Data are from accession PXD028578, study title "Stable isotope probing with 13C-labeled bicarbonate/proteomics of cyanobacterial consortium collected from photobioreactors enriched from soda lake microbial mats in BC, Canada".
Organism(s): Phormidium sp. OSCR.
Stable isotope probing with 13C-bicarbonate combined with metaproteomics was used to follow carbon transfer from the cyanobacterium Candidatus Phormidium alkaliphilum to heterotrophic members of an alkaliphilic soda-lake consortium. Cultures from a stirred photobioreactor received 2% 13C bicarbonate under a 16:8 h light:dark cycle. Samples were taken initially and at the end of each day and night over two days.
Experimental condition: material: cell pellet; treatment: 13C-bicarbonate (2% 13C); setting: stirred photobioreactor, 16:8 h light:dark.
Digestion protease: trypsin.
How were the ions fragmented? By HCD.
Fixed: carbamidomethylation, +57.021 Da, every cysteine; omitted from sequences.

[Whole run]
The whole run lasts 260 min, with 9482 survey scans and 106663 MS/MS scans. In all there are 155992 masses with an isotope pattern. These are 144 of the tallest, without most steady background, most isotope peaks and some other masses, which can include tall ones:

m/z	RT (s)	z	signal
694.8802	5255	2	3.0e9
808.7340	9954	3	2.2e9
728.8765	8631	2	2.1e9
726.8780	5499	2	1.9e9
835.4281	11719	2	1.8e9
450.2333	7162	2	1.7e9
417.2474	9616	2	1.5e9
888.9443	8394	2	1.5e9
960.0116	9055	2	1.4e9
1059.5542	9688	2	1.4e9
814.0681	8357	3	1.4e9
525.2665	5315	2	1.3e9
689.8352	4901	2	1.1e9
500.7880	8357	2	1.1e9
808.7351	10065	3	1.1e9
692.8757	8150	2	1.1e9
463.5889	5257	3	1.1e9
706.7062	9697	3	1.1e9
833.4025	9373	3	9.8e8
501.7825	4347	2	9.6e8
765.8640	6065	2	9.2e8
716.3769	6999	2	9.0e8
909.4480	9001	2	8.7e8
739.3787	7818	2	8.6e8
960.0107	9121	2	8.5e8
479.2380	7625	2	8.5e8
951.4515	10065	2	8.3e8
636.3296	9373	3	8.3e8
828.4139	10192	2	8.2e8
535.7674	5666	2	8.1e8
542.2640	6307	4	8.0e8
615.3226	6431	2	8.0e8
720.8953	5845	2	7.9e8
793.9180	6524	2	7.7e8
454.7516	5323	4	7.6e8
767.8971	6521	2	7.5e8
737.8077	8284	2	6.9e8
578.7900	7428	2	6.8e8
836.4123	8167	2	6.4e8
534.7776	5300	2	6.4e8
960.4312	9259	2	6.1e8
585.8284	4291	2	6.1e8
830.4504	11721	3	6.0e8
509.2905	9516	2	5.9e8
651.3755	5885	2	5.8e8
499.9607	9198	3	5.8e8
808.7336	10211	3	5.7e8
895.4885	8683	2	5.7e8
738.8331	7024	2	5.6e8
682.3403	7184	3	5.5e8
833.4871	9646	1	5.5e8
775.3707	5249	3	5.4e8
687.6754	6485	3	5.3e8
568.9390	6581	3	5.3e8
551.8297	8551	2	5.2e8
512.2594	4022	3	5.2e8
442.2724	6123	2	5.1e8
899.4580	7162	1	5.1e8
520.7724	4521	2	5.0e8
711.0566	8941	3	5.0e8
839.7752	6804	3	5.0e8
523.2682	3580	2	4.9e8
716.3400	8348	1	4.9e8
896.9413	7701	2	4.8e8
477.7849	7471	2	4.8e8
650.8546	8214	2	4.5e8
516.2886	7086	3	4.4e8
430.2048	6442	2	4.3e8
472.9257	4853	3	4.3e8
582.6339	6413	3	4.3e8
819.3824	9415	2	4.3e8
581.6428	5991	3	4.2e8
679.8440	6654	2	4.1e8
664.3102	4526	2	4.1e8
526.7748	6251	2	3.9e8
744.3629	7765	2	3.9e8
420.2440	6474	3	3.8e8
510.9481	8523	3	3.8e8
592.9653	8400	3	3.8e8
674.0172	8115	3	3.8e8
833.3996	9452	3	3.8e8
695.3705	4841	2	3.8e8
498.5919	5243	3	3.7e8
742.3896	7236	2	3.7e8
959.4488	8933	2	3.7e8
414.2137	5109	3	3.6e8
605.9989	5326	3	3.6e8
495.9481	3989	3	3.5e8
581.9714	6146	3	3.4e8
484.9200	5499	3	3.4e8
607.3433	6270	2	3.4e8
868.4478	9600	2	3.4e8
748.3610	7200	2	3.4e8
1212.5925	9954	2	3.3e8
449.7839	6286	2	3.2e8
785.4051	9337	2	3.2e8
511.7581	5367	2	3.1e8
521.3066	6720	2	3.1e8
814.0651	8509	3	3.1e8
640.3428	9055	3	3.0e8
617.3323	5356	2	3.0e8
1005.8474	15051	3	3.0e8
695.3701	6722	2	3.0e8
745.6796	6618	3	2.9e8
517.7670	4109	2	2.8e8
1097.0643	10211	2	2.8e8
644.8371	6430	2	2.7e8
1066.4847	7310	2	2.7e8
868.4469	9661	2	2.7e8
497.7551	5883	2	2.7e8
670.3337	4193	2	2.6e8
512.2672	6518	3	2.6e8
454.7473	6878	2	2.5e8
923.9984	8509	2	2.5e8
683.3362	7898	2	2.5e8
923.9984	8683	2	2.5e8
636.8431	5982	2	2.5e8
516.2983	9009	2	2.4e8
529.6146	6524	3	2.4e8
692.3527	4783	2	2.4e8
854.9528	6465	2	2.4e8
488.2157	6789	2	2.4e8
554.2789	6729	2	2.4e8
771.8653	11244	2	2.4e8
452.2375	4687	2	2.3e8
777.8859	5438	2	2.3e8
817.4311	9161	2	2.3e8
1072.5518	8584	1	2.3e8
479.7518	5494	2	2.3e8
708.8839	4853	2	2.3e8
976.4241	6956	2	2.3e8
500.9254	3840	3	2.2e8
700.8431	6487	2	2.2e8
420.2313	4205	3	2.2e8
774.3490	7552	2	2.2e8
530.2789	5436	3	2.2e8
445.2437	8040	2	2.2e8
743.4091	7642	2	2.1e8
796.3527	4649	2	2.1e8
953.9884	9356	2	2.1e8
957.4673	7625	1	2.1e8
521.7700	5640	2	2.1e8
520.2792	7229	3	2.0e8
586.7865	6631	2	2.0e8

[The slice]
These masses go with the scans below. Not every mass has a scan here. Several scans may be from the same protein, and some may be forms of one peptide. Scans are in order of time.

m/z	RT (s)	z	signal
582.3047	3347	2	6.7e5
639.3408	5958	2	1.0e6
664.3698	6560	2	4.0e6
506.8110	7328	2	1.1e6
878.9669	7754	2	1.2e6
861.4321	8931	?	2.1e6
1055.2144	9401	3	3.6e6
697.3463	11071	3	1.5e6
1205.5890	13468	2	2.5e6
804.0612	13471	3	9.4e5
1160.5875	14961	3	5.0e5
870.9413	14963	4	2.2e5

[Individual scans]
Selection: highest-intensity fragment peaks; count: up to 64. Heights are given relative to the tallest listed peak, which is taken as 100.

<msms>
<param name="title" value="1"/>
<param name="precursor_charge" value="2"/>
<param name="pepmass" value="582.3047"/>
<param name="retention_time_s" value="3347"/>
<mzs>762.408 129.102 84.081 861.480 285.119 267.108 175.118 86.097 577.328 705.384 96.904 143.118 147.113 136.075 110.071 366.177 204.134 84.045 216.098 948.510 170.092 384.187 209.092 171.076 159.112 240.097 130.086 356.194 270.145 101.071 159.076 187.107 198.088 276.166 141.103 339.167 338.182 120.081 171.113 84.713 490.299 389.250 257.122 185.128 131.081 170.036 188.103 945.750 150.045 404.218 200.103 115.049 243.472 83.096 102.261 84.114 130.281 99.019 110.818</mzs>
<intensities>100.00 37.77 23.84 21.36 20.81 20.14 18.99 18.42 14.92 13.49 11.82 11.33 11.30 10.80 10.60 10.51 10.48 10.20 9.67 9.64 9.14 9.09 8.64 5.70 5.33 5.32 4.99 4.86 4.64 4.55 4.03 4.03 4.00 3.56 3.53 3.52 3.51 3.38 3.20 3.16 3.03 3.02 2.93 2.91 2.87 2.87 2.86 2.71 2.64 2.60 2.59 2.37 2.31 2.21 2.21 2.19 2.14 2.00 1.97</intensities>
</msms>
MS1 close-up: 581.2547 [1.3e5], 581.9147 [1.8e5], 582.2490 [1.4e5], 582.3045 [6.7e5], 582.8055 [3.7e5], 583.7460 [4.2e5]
Call: GGTSVGQSTLTR (99%)
Fragment ions: 84.045 is Q-NH3 immonium; 86.097 is L/I immonium; 101.071 is Q immonium; 115.049 is b2+; 131.081 is int(GT-CO); 159.076 is int(GT); 159.112 is int(SV-CO); 175.118 is y1+; 187.107 is int(SV); 188.103 is a3+; 198.088 is b3-H2O+; 216.098 is b3+; 276.166 is y2+; 285.119 is b4-H2O+; 384.187 is b5-H2O+; 389.250 is y3+; 490.299 is y4+; 577.328 is y5+; 705.384 is y6+; 762.408 is y7+; 861.480 is y8+; 948.510 is y9+

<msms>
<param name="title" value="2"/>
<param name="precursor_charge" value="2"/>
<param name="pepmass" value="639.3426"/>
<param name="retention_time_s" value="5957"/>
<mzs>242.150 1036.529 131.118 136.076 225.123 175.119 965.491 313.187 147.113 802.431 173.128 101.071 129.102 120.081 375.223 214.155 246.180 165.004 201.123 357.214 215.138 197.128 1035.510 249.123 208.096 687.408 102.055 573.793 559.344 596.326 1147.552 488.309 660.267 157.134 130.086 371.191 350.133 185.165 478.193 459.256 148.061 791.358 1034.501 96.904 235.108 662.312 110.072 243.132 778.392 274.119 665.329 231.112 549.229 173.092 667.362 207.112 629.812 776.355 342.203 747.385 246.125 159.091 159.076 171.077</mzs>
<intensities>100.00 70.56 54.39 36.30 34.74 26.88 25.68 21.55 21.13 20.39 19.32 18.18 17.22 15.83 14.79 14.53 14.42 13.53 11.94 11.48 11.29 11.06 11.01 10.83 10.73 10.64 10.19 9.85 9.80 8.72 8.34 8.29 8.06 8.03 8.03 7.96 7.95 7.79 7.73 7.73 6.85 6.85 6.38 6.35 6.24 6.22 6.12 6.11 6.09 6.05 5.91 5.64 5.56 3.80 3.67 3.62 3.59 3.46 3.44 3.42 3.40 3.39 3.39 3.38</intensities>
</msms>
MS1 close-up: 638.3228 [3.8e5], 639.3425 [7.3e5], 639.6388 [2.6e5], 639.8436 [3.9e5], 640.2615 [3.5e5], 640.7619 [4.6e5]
Call: LQAYDQAIEVK (99%)
Fragment ions: 101.071 is Q immonium; 102.055 is E immonium; 129.102 is y1-H2O+; 130.086 is y1-NH3+; 136.076 is Y immonium; 147.113 is y1+; 207.112 is int(AY-CO); 214.155 is a2+; 215.138 is int(IE-CO); 225.123 is b2-NH3+; 235.108 is int(AY); 242.150 is b2+; 243.132 is int(IE); 246.180 is y2+; 313.187 is b3+; 342.203 is int(IEV); 350.133 is int(AYD); 357.214 is y3-H2O+; 375.223 is y3+; 478.193 is int(QAYD); 488.309 is y4+; 559.344 is y5+; 573.793 is y10-H2O++; 687.408 is y6+; 802.431 is y7+; 965.491 is y8+; 1036.529 is y9+; 1147.552 is y10-NH3+

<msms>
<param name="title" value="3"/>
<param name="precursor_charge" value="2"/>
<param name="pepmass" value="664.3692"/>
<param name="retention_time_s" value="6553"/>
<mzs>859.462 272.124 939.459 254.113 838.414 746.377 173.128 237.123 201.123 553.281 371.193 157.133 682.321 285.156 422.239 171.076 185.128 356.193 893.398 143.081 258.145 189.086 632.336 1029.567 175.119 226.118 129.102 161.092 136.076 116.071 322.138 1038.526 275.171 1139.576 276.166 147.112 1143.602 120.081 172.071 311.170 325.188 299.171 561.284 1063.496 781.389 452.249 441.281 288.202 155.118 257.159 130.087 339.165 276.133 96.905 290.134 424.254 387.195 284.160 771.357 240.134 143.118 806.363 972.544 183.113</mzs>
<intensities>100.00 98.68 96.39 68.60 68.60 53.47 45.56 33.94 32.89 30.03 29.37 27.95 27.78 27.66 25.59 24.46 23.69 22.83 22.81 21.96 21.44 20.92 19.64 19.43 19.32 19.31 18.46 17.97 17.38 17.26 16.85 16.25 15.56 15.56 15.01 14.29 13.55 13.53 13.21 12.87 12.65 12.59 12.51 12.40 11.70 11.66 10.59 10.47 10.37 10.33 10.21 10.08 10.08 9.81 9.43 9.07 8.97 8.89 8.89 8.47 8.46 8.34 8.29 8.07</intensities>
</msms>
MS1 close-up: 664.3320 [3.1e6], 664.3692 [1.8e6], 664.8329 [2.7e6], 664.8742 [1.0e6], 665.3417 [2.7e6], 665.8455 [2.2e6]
Call: IANGILNSEQLR (99%)
Fragment ions: 157.133 is a2+; 175.119 is y1+; 185.128 is b2+; 285.156 is int(NGI); 288.202 is y2+; 299.171 is b3+; 339.165 is b4-NH3+; 356.193 is b4+; 371.193 is int(EQL); 452.249 is b5-NH3+; 632.336 is y5+; 746.377 is y6+; 859.462 is y7+; 972.544 is y8+; 1029.567 is y9+; 1143.602 is y10+
Probably co-isolated: STTVTGVEMFQK, 2+, precursor 664.33. Ions: 147.112 is y1+; 189.086 is b2+; 275.171 is y2+; 290.134 is b3+; 422.239 is y3+; 553.281 is y4+; 682.321 is y5+; 781.389 is y6+; 838.414 is y7+; 939.459 is y8+; 1038.526 is y9+; 1139.576 is y10+

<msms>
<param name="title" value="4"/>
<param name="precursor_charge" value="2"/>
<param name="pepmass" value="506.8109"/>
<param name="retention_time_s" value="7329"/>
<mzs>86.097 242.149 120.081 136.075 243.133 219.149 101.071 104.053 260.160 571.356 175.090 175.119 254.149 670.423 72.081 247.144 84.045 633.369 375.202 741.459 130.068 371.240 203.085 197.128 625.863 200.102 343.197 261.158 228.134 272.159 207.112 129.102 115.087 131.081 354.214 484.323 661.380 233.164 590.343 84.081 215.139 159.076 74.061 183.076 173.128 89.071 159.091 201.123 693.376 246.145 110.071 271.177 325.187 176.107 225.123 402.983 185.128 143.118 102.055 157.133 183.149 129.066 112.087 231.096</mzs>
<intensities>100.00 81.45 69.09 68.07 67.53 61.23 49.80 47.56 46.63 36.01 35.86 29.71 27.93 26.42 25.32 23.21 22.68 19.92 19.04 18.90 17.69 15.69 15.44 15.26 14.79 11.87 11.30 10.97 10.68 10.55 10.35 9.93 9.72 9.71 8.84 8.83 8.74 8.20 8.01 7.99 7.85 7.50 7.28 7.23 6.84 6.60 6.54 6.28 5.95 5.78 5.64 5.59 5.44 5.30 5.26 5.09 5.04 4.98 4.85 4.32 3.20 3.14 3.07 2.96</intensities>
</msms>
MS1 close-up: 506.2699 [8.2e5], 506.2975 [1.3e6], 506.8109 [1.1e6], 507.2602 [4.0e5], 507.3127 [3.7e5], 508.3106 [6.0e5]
Call: ASLAVSIPVR (99%)
Fragment ions: 72.081 is V immonium; 86.097 is L/I immonium; 112.087 is R-NH3 immonium; 131.081 is a2+; 159.076 is b2+; 175.119 is y1+; 254.149 is b3-H2O+; 272.159 is b3+; 325.187 is b4-H2O+; 343.197 is b4+; 354.214 is y3-NH3+; 371.240 is y3+; 484.323 is y4+; 571.356 is y5+; 670.423 is y6+; 741.459 is y7+

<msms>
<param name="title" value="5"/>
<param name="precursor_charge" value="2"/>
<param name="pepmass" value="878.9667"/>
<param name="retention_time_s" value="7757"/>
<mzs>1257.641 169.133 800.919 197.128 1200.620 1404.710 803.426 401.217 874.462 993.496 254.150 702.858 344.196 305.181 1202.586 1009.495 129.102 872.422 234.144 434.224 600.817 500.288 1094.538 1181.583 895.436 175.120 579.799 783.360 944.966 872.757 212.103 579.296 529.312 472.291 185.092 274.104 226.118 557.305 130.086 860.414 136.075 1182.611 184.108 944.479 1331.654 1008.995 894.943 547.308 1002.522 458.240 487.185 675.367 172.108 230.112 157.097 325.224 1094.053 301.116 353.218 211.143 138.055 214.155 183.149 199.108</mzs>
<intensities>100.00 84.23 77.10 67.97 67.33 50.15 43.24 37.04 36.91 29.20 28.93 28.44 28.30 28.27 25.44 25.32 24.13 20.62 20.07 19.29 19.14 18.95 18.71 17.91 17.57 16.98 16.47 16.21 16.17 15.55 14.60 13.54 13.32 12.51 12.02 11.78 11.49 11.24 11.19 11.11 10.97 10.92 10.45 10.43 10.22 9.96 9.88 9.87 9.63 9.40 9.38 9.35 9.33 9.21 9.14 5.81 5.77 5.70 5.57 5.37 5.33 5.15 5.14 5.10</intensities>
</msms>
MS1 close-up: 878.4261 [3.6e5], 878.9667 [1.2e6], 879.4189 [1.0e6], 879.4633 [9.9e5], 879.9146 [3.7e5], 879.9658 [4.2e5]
Call: unidentified

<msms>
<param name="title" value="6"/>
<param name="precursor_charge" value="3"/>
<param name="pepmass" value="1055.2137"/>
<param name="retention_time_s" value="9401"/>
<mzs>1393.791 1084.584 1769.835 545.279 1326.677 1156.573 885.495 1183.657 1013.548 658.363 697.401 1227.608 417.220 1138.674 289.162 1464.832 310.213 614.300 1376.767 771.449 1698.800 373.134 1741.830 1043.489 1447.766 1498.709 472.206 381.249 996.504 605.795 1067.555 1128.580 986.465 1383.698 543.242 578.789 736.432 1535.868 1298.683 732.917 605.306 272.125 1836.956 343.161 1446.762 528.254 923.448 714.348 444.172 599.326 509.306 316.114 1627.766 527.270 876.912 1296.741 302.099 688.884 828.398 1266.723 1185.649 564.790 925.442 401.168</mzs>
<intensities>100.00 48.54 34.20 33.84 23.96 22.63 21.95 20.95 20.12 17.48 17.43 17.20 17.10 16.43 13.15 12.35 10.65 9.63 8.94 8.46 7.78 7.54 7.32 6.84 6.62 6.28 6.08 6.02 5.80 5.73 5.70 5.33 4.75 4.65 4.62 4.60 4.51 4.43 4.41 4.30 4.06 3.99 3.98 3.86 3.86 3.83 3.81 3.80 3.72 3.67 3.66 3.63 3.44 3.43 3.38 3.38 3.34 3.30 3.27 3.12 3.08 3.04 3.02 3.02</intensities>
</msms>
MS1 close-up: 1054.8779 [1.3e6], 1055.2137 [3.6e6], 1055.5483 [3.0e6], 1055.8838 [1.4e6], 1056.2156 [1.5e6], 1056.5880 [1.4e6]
Call: NNTIRNN[Deamidated]GTGIAVGDEAAPLIANNLIQQNR with an M+1 precursor (40%); alternatively NNTIRN[Deamidated]NGTGIAVGDEAAPLIANNLIQQNR with an M+1 precursor (35%); alternatively N[Deamidated]NTIRNNGTGIAVGDEAAPLIANNLIQQNR with an M+1 precursor (10%); alternatively NN[Deamidated]TIRNNGTGIAVGDEAAPLIANNLIQQNR with an M+1 precursor (5%)
Fragment ions for the first candidate: 272.125 is int(VGD); 289.162 is y2+; 302.099 is int(GDE); 316.114 is int(DEA); 343.161 is int(AVGD); 373.134 is int(GDEA); 401.168 is int(VGDE); 417.220 is y3+; 509.306 is int(PLIAN); 527.270 is y9-NH3++; 528.254 is y4-NH3+; 545.279 is y4+; 578.789 is b11++; 599.326 is b5+; 605.306 is b12-H2O++; 605.795 is b12-NH3++; 658.363 is y5+; 688.884 is y12-NH3++; 697.401 is y12++; 732.917 is y13++; 771.449 is y6+; 828.398 is b7+; 876.912 is b18-NH3++; 885.495 is y7+; 925.442 is b19-NH3++; 986.465 is b9+; 1043.489 is b10+; 1128.580 is a11+; 1156.573 is b11+; 1183.657 is y10+; 1227.608 is b12+; 1296.741 is y11+; 1298.683 is a13+; 1326.677 is b13+; 1376.767 is y12-NH3+; 1383.698 is b14+; 1393.791 is y12+; 1464.832 is y13+; 1498.709 is b15+; 1535.868 is y14+; 1627.766 is b16+; 1698.800 is b17+; 1769.835 is b18+; 1836.956 is y17+

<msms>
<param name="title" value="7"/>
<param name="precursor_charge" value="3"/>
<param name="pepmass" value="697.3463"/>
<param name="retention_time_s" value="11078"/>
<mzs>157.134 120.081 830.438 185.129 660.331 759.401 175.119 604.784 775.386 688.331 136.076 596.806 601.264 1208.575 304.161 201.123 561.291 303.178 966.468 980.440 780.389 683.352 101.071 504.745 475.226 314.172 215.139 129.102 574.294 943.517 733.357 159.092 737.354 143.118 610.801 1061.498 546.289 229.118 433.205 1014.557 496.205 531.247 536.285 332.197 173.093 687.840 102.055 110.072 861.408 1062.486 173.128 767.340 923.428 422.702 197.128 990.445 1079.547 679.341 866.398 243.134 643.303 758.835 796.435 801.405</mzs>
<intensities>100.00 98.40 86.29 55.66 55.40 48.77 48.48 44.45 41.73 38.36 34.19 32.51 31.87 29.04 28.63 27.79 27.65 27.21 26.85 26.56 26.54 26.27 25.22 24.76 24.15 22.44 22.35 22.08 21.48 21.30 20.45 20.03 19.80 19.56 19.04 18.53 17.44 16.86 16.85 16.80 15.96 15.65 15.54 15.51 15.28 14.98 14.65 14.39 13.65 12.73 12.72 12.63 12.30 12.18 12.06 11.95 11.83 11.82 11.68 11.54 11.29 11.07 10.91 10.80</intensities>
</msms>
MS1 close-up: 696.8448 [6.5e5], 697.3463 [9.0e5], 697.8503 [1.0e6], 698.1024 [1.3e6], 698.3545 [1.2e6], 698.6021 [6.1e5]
Call: HDVIAFLTNVNEYVGDAGR (99%)
Fragment ions: 102.055 is E immonium; 110.072 is H immonium; 120.081 is F immonium; 136.076 is Y immonium; 175.119 is y1+; 303.178 is y3+; 332.197 is int(IAF); 475.226 is y5+; 536.285 is b5+; 574.294 is y6+; 683.352 is b6+; 737.354 is y7+; 796.435 is b7+; 866.398 is y8+; 980.440 is y9+; 1061.498 is y10-H2O+; 1062.486 is y10-NH3+

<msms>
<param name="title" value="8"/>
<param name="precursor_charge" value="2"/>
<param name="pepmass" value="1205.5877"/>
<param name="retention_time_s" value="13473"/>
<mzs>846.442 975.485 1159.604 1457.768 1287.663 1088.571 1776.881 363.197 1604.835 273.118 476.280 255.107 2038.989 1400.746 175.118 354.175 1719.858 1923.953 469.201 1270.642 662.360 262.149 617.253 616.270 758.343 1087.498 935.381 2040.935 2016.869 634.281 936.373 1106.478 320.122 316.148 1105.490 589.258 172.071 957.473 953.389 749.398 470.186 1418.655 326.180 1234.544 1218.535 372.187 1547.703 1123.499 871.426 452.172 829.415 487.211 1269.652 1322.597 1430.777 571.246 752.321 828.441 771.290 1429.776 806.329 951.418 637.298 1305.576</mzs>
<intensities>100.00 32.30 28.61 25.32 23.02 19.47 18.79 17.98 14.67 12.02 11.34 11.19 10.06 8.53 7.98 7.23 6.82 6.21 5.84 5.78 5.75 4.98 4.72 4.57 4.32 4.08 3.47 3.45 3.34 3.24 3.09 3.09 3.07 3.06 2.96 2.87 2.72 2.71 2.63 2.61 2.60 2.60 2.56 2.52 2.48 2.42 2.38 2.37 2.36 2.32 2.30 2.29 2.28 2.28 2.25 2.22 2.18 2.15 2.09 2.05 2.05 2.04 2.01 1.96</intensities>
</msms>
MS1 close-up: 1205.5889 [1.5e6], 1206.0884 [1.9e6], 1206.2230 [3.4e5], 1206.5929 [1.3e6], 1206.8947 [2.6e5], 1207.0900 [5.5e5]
Call: GNTVDFGDFGLQALEPSWITSR (99%)
Fragment ions: 172.071 is b2+; 175.118 is y1+; 255.107 is b3-H2O+; 262.149 is y2+; 273.118 is b3+; 316.148 is int(TVD); 320.122 is int(DFG); 354.175 is b4-H2O+; 363.197 is y3+; 372.187 is b4+; 469.201 is b5-H2O+; 470.186 is b5-NH3+; 476.280 is y4+; 487.211 is b5+; 616.270 is b6-H2O+; 617.253 is b6-NH3+; 634.281 is b6+; 662.360 is y5+; 806.329 is b8+; 829.415 is y7-NH3+; 846.442 is y7+; 935.381 is b9-H2O+; 936.373 is b9-NH3+; 953.389 is b9+; 957.473 is y8-H2O+; 975.485 is y8+; 1088.571 is y9+; 1105.490 is b11-H2O+; 1106.478 is b11-NH3+; 1123.499 is b11+; 1159.604 is y10+; 1269.652 is y11-H2O+; 1270.642 is y11-NH3+; 1287.663 is y11+; 1305.576 is b13-NH3+; 1322.597 is b13+; 1400.746 is y12+; 1418.655 is b14-NH3+; 1457.768 is y13+; 1547.703 is b15-NH3+; 1604.835 is y14+; 1719.858 is y15+; 1776.881 is y16+; 1923.953 is y17+; 2038.989 is y18+

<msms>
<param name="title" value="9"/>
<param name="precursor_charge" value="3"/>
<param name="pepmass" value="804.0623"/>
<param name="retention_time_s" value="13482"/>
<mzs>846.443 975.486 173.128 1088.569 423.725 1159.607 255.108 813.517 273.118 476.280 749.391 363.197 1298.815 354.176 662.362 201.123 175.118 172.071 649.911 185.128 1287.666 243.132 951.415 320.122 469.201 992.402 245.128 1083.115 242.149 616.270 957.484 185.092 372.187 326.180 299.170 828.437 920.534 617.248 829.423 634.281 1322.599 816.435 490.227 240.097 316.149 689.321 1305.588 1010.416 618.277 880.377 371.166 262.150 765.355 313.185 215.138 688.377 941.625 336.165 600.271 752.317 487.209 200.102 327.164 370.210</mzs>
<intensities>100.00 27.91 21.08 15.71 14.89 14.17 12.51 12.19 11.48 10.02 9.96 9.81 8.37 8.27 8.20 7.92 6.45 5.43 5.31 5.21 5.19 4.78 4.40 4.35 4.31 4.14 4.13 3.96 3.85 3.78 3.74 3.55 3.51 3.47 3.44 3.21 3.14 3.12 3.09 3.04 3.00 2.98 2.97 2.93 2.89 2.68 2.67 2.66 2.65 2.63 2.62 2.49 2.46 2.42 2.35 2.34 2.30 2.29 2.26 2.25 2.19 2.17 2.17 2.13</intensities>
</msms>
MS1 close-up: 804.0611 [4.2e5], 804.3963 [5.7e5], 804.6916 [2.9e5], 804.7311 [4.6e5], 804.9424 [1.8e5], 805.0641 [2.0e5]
Same neutral mass as scan 8, at another charge and at about the same time. Recurring here: that scan's y3+, y4+, y5+, y7+, y8+, y9+, y10+ and y11+.
Call: GNTVDFGDFGLQALEPSWITSR (99%)
Fragment ions: 172.071 is b2+; 173.128 is int(TV-CO); 175.118 is y1+; 185.092 is int(PS); 185.128 is int(AL); 200.102 is int(QA); 201.123 is int(TV); 215.138 is int(IT); 242.149 is int(LQ); 243.132 is int(LE); 255.108 is b3-H2O+; 262.150 is y2+; 273.118 is b3+; 299.170 is int(GLQ); 313.185 is int(LQA); 316.149 is int(TVD); 320.122 is int(DFG); 354.176 is b4-H2O+; 363.197 is y3+; 370.210 is int(GLQA); 372.187 is b4+; 423.725 is y7++; 469.201 is b5-H2O+; 476.280 is y4+; 487.209 is b5+; 616.270 is b6-H2O+; 617.248 is b6-NH3+; 634.281 is b6+; 662.362 is y5+; 749.391 is y6+; 828.437 is y7-H2O+; 829.423 is y7-NH3+; 846.443 is y7+; 957.484 is y8-H2O+; 975.486 is y8+; 992.402 is b10-H2O+; 1010.416 is b10+; 1088.569 is y9+; 1159.607 is y10+; 1287.666 is y11+; 1322.599 is b13+

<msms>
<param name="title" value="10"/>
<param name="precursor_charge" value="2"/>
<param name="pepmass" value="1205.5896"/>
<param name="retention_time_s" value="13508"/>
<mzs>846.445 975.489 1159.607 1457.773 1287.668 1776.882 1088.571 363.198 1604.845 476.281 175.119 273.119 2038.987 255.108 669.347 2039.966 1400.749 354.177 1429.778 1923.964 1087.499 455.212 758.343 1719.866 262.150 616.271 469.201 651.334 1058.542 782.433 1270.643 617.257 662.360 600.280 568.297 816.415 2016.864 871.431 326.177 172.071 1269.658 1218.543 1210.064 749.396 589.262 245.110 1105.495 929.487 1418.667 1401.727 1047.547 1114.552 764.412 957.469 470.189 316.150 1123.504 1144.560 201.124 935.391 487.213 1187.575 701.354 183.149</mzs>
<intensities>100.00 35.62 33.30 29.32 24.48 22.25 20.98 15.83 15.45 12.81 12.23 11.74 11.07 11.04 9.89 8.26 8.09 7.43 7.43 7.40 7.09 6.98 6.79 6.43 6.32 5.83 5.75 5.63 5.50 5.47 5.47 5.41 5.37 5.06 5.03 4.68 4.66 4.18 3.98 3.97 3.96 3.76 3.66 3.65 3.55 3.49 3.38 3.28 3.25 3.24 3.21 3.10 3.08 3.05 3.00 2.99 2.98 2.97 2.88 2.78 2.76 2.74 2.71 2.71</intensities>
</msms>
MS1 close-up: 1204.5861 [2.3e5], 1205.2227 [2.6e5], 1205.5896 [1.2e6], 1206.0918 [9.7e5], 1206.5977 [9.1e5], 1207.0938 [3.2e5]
The same neutral mass as scan 9, at another charge and at about the same time. Recurring here: scan 9's y4+, y5+, y6+, y7+, y8+, y9+, y10+ and y11+.
Call: GNTVDFGDFGLQALEPSWITSR (99%)
Fragment ions: 172.071 is b2+; 175.119 is y1+; 201.124 is int(TV); 255.108 is b3-H2O+; 262.150 is y2+; 273.119 is b3+; 316.150 is int(TVD); 354.177 is b4-H2O+; 363.198 is y3+; 469.201 is b5-H2O+; 470.189 is b5-NH3+; 476.281 is y4+; 487.213 is b5+; 616.271 is b6-H2O+; 617.257 is b6-NH3+; 662.360 is y5+; 749.396 is y6+; 846.445 is y7+; 935.391 is b9-H2O+; 957.469 is y8-H2O+; 975.489 is y8+; 1088.571 is y9+; 1105.495 is b11-H2O+; 1123.504 is b11+; 1159.607 is y10+; 1269.658 is y11-H2O+; 1270.643 is y11-NH3+; 1287.668 is y11+; 1400.749 is y12+; 1418.667 is b14-NH3+; 1457.773 is y13+; 1604.845 is y14+; 1719.866 is y15+; 1776.882 is y16+; 1923.964 is y17+; 2038.987 is y18+

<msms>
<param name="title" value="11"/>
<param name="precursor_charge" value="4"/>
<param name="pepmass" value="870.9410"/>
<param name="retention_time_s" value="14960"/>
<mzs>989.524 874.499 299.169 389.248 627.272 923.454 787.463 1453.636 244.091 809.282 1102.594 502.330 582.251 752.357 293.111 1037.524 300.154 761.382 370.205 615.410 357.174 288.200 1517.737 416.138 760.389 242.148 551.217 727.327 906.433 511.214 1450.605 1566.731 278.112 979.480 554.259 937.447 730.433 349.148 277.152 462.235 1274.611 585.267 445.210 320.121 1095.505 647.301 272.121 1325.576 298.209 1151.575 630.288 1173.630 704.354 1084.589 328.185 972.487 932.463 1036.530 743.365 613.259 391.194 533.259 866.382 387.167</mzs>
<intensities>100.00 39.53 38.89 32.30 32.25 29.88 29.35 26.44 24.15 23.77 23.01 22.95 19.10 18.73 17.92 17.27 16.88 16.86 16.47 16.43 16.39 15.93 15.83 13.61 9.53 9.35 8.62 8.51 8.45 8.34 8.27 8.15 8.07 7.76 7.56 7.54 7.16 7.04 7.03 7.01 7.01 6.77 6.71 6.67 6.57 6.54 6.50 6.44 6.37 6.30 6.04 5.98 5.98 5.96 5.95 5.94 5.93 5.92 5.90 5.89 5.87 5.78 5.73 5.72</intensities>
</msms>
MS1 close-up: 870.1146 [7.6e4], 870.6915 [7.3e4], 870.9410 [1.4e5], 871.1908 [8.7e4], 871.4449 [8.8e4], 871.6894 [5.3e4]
Call: YEFAAGLNACLDQIIALIDGGDAVDSGDLLTIR with an M+1 precursor (99%)
Fragment ions: 242.148 is int(QI); 244.091 is int(DQ); 288.200 is y2+; 293.111 is b2+; 298.209 is int(IIA); 299.169 is int(LNA); 357.174 is int(LDQ); 389.248 is y3+; 502.330 is y4+; 511.214 is b4+; 554.259 is a5+; 582.251 is b5+; 615.410 is y5+; 730.433 is y6+; 743.365 is y15-H2O++; 752.357 is b7+; 787.463 is y7+; 874.499 is y8+; 937.447 is b9+; 972.487 is y9-NH3+; 989.524 is y9+; 1325.576 is b12+; 1453.636 is b13+; 1566.731 is b14+

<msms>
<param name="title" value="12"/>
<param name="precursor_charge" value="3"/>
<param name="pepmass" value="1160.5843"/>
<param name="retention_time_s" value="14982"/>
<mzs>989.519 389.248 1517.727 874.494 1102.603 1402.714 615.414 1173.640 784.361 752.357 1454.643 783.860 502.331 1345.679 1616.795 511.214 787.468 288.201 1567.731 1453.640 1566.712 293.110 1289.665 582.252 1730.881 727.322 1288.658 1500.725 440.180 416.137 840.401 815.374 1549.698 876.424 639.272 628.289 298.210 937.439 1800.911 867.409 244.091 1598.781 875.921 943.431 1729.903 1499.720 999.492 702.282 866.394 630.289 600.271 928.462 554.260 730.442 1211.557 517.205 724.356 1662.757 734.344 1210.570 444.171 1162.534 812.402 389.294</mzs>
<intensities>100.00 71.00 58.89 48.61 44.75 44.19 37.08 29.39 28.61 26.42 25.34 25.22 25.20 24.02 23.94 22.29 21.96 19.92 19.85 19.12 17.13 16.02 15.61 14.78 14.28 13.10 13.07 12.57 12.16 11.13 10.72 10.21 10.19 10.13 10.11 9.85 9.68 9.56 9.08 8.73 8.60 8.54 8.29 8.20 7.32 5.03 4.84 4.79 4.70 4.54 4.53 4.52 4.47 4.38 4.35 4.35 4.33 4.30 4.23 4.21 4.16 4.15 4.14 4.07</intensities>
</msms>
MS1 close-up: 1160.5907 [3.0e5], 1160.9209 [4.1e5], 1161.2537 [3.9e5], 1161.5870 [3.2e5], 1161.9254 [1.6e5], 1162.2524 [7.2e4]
Call: YEFAAGLNACLDQIIALIDGGDAVDSGDLLTIR (99%)
Fragment ions: 244.091 is int(DQ); 288.201 is y2+; 293.110 is b2+; 298.210 is int(IIA); 389.248 is y3+; 440.180 is b3+; 502.331 is y4+; 511.214 is b4+; 517.205 is int(CLDQ); 554.260 is a5+; 582.252 is b5+; 615.414 is y5+; 639.272 is b6+; 730.442 is y6+; 734.344 is b7-H2O+; 752.357 is b7+; 787.468 is y7+; 866.394 is b8+; 874.494 is y8+; 937.439 is b9+; 989.519 is y9+; 1453.640 is b13+; 1454.643 is b13+ iso1; 1549.698 is b14-NH3+; 1566.712 is b14+; 1598.781 is y16-H2O+; 1616.795 is y16+; 1662.757 is b15-NH3+; 1729.903 is y17+; 1800.911 is y18+

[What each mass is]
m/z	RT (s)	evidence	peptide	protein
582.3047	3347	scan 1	GGTSVGQSTLTR	-
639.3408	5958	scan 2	LQAYDQAIEVK	-
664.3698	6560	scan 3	IANGILNSEQLR	-
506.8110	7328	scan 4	ASLAVSIPVR	-
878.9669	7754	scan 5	unlabelled	-
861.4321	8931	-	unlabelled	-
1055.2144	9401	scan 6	NNTIRNN[Deamidated]GTGIAVGDEAAPLIANNLIQQNR with an M+1 precursor (uncertain)	-
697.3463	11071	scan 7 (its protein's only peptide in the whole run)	HDVIAFLTNVNEYVGDAGR	Adenylosuccinate lyase (A0A1U7J6X7) (rests on one peptide)
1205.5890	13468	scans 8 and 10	GNTVDFGDFGLQALEPSWITSR	-
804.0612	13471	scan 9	GNTVDFGDFGLQALEPSWITSR	-
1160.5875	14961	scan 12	YEFAAGLNACLDQIIALIDGGDAVDSGDLLTIR	-
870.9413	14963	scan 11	YEFAAGLNACLDQIIALIDGGDAVDSGDLLTIR with an M+1 precursor	-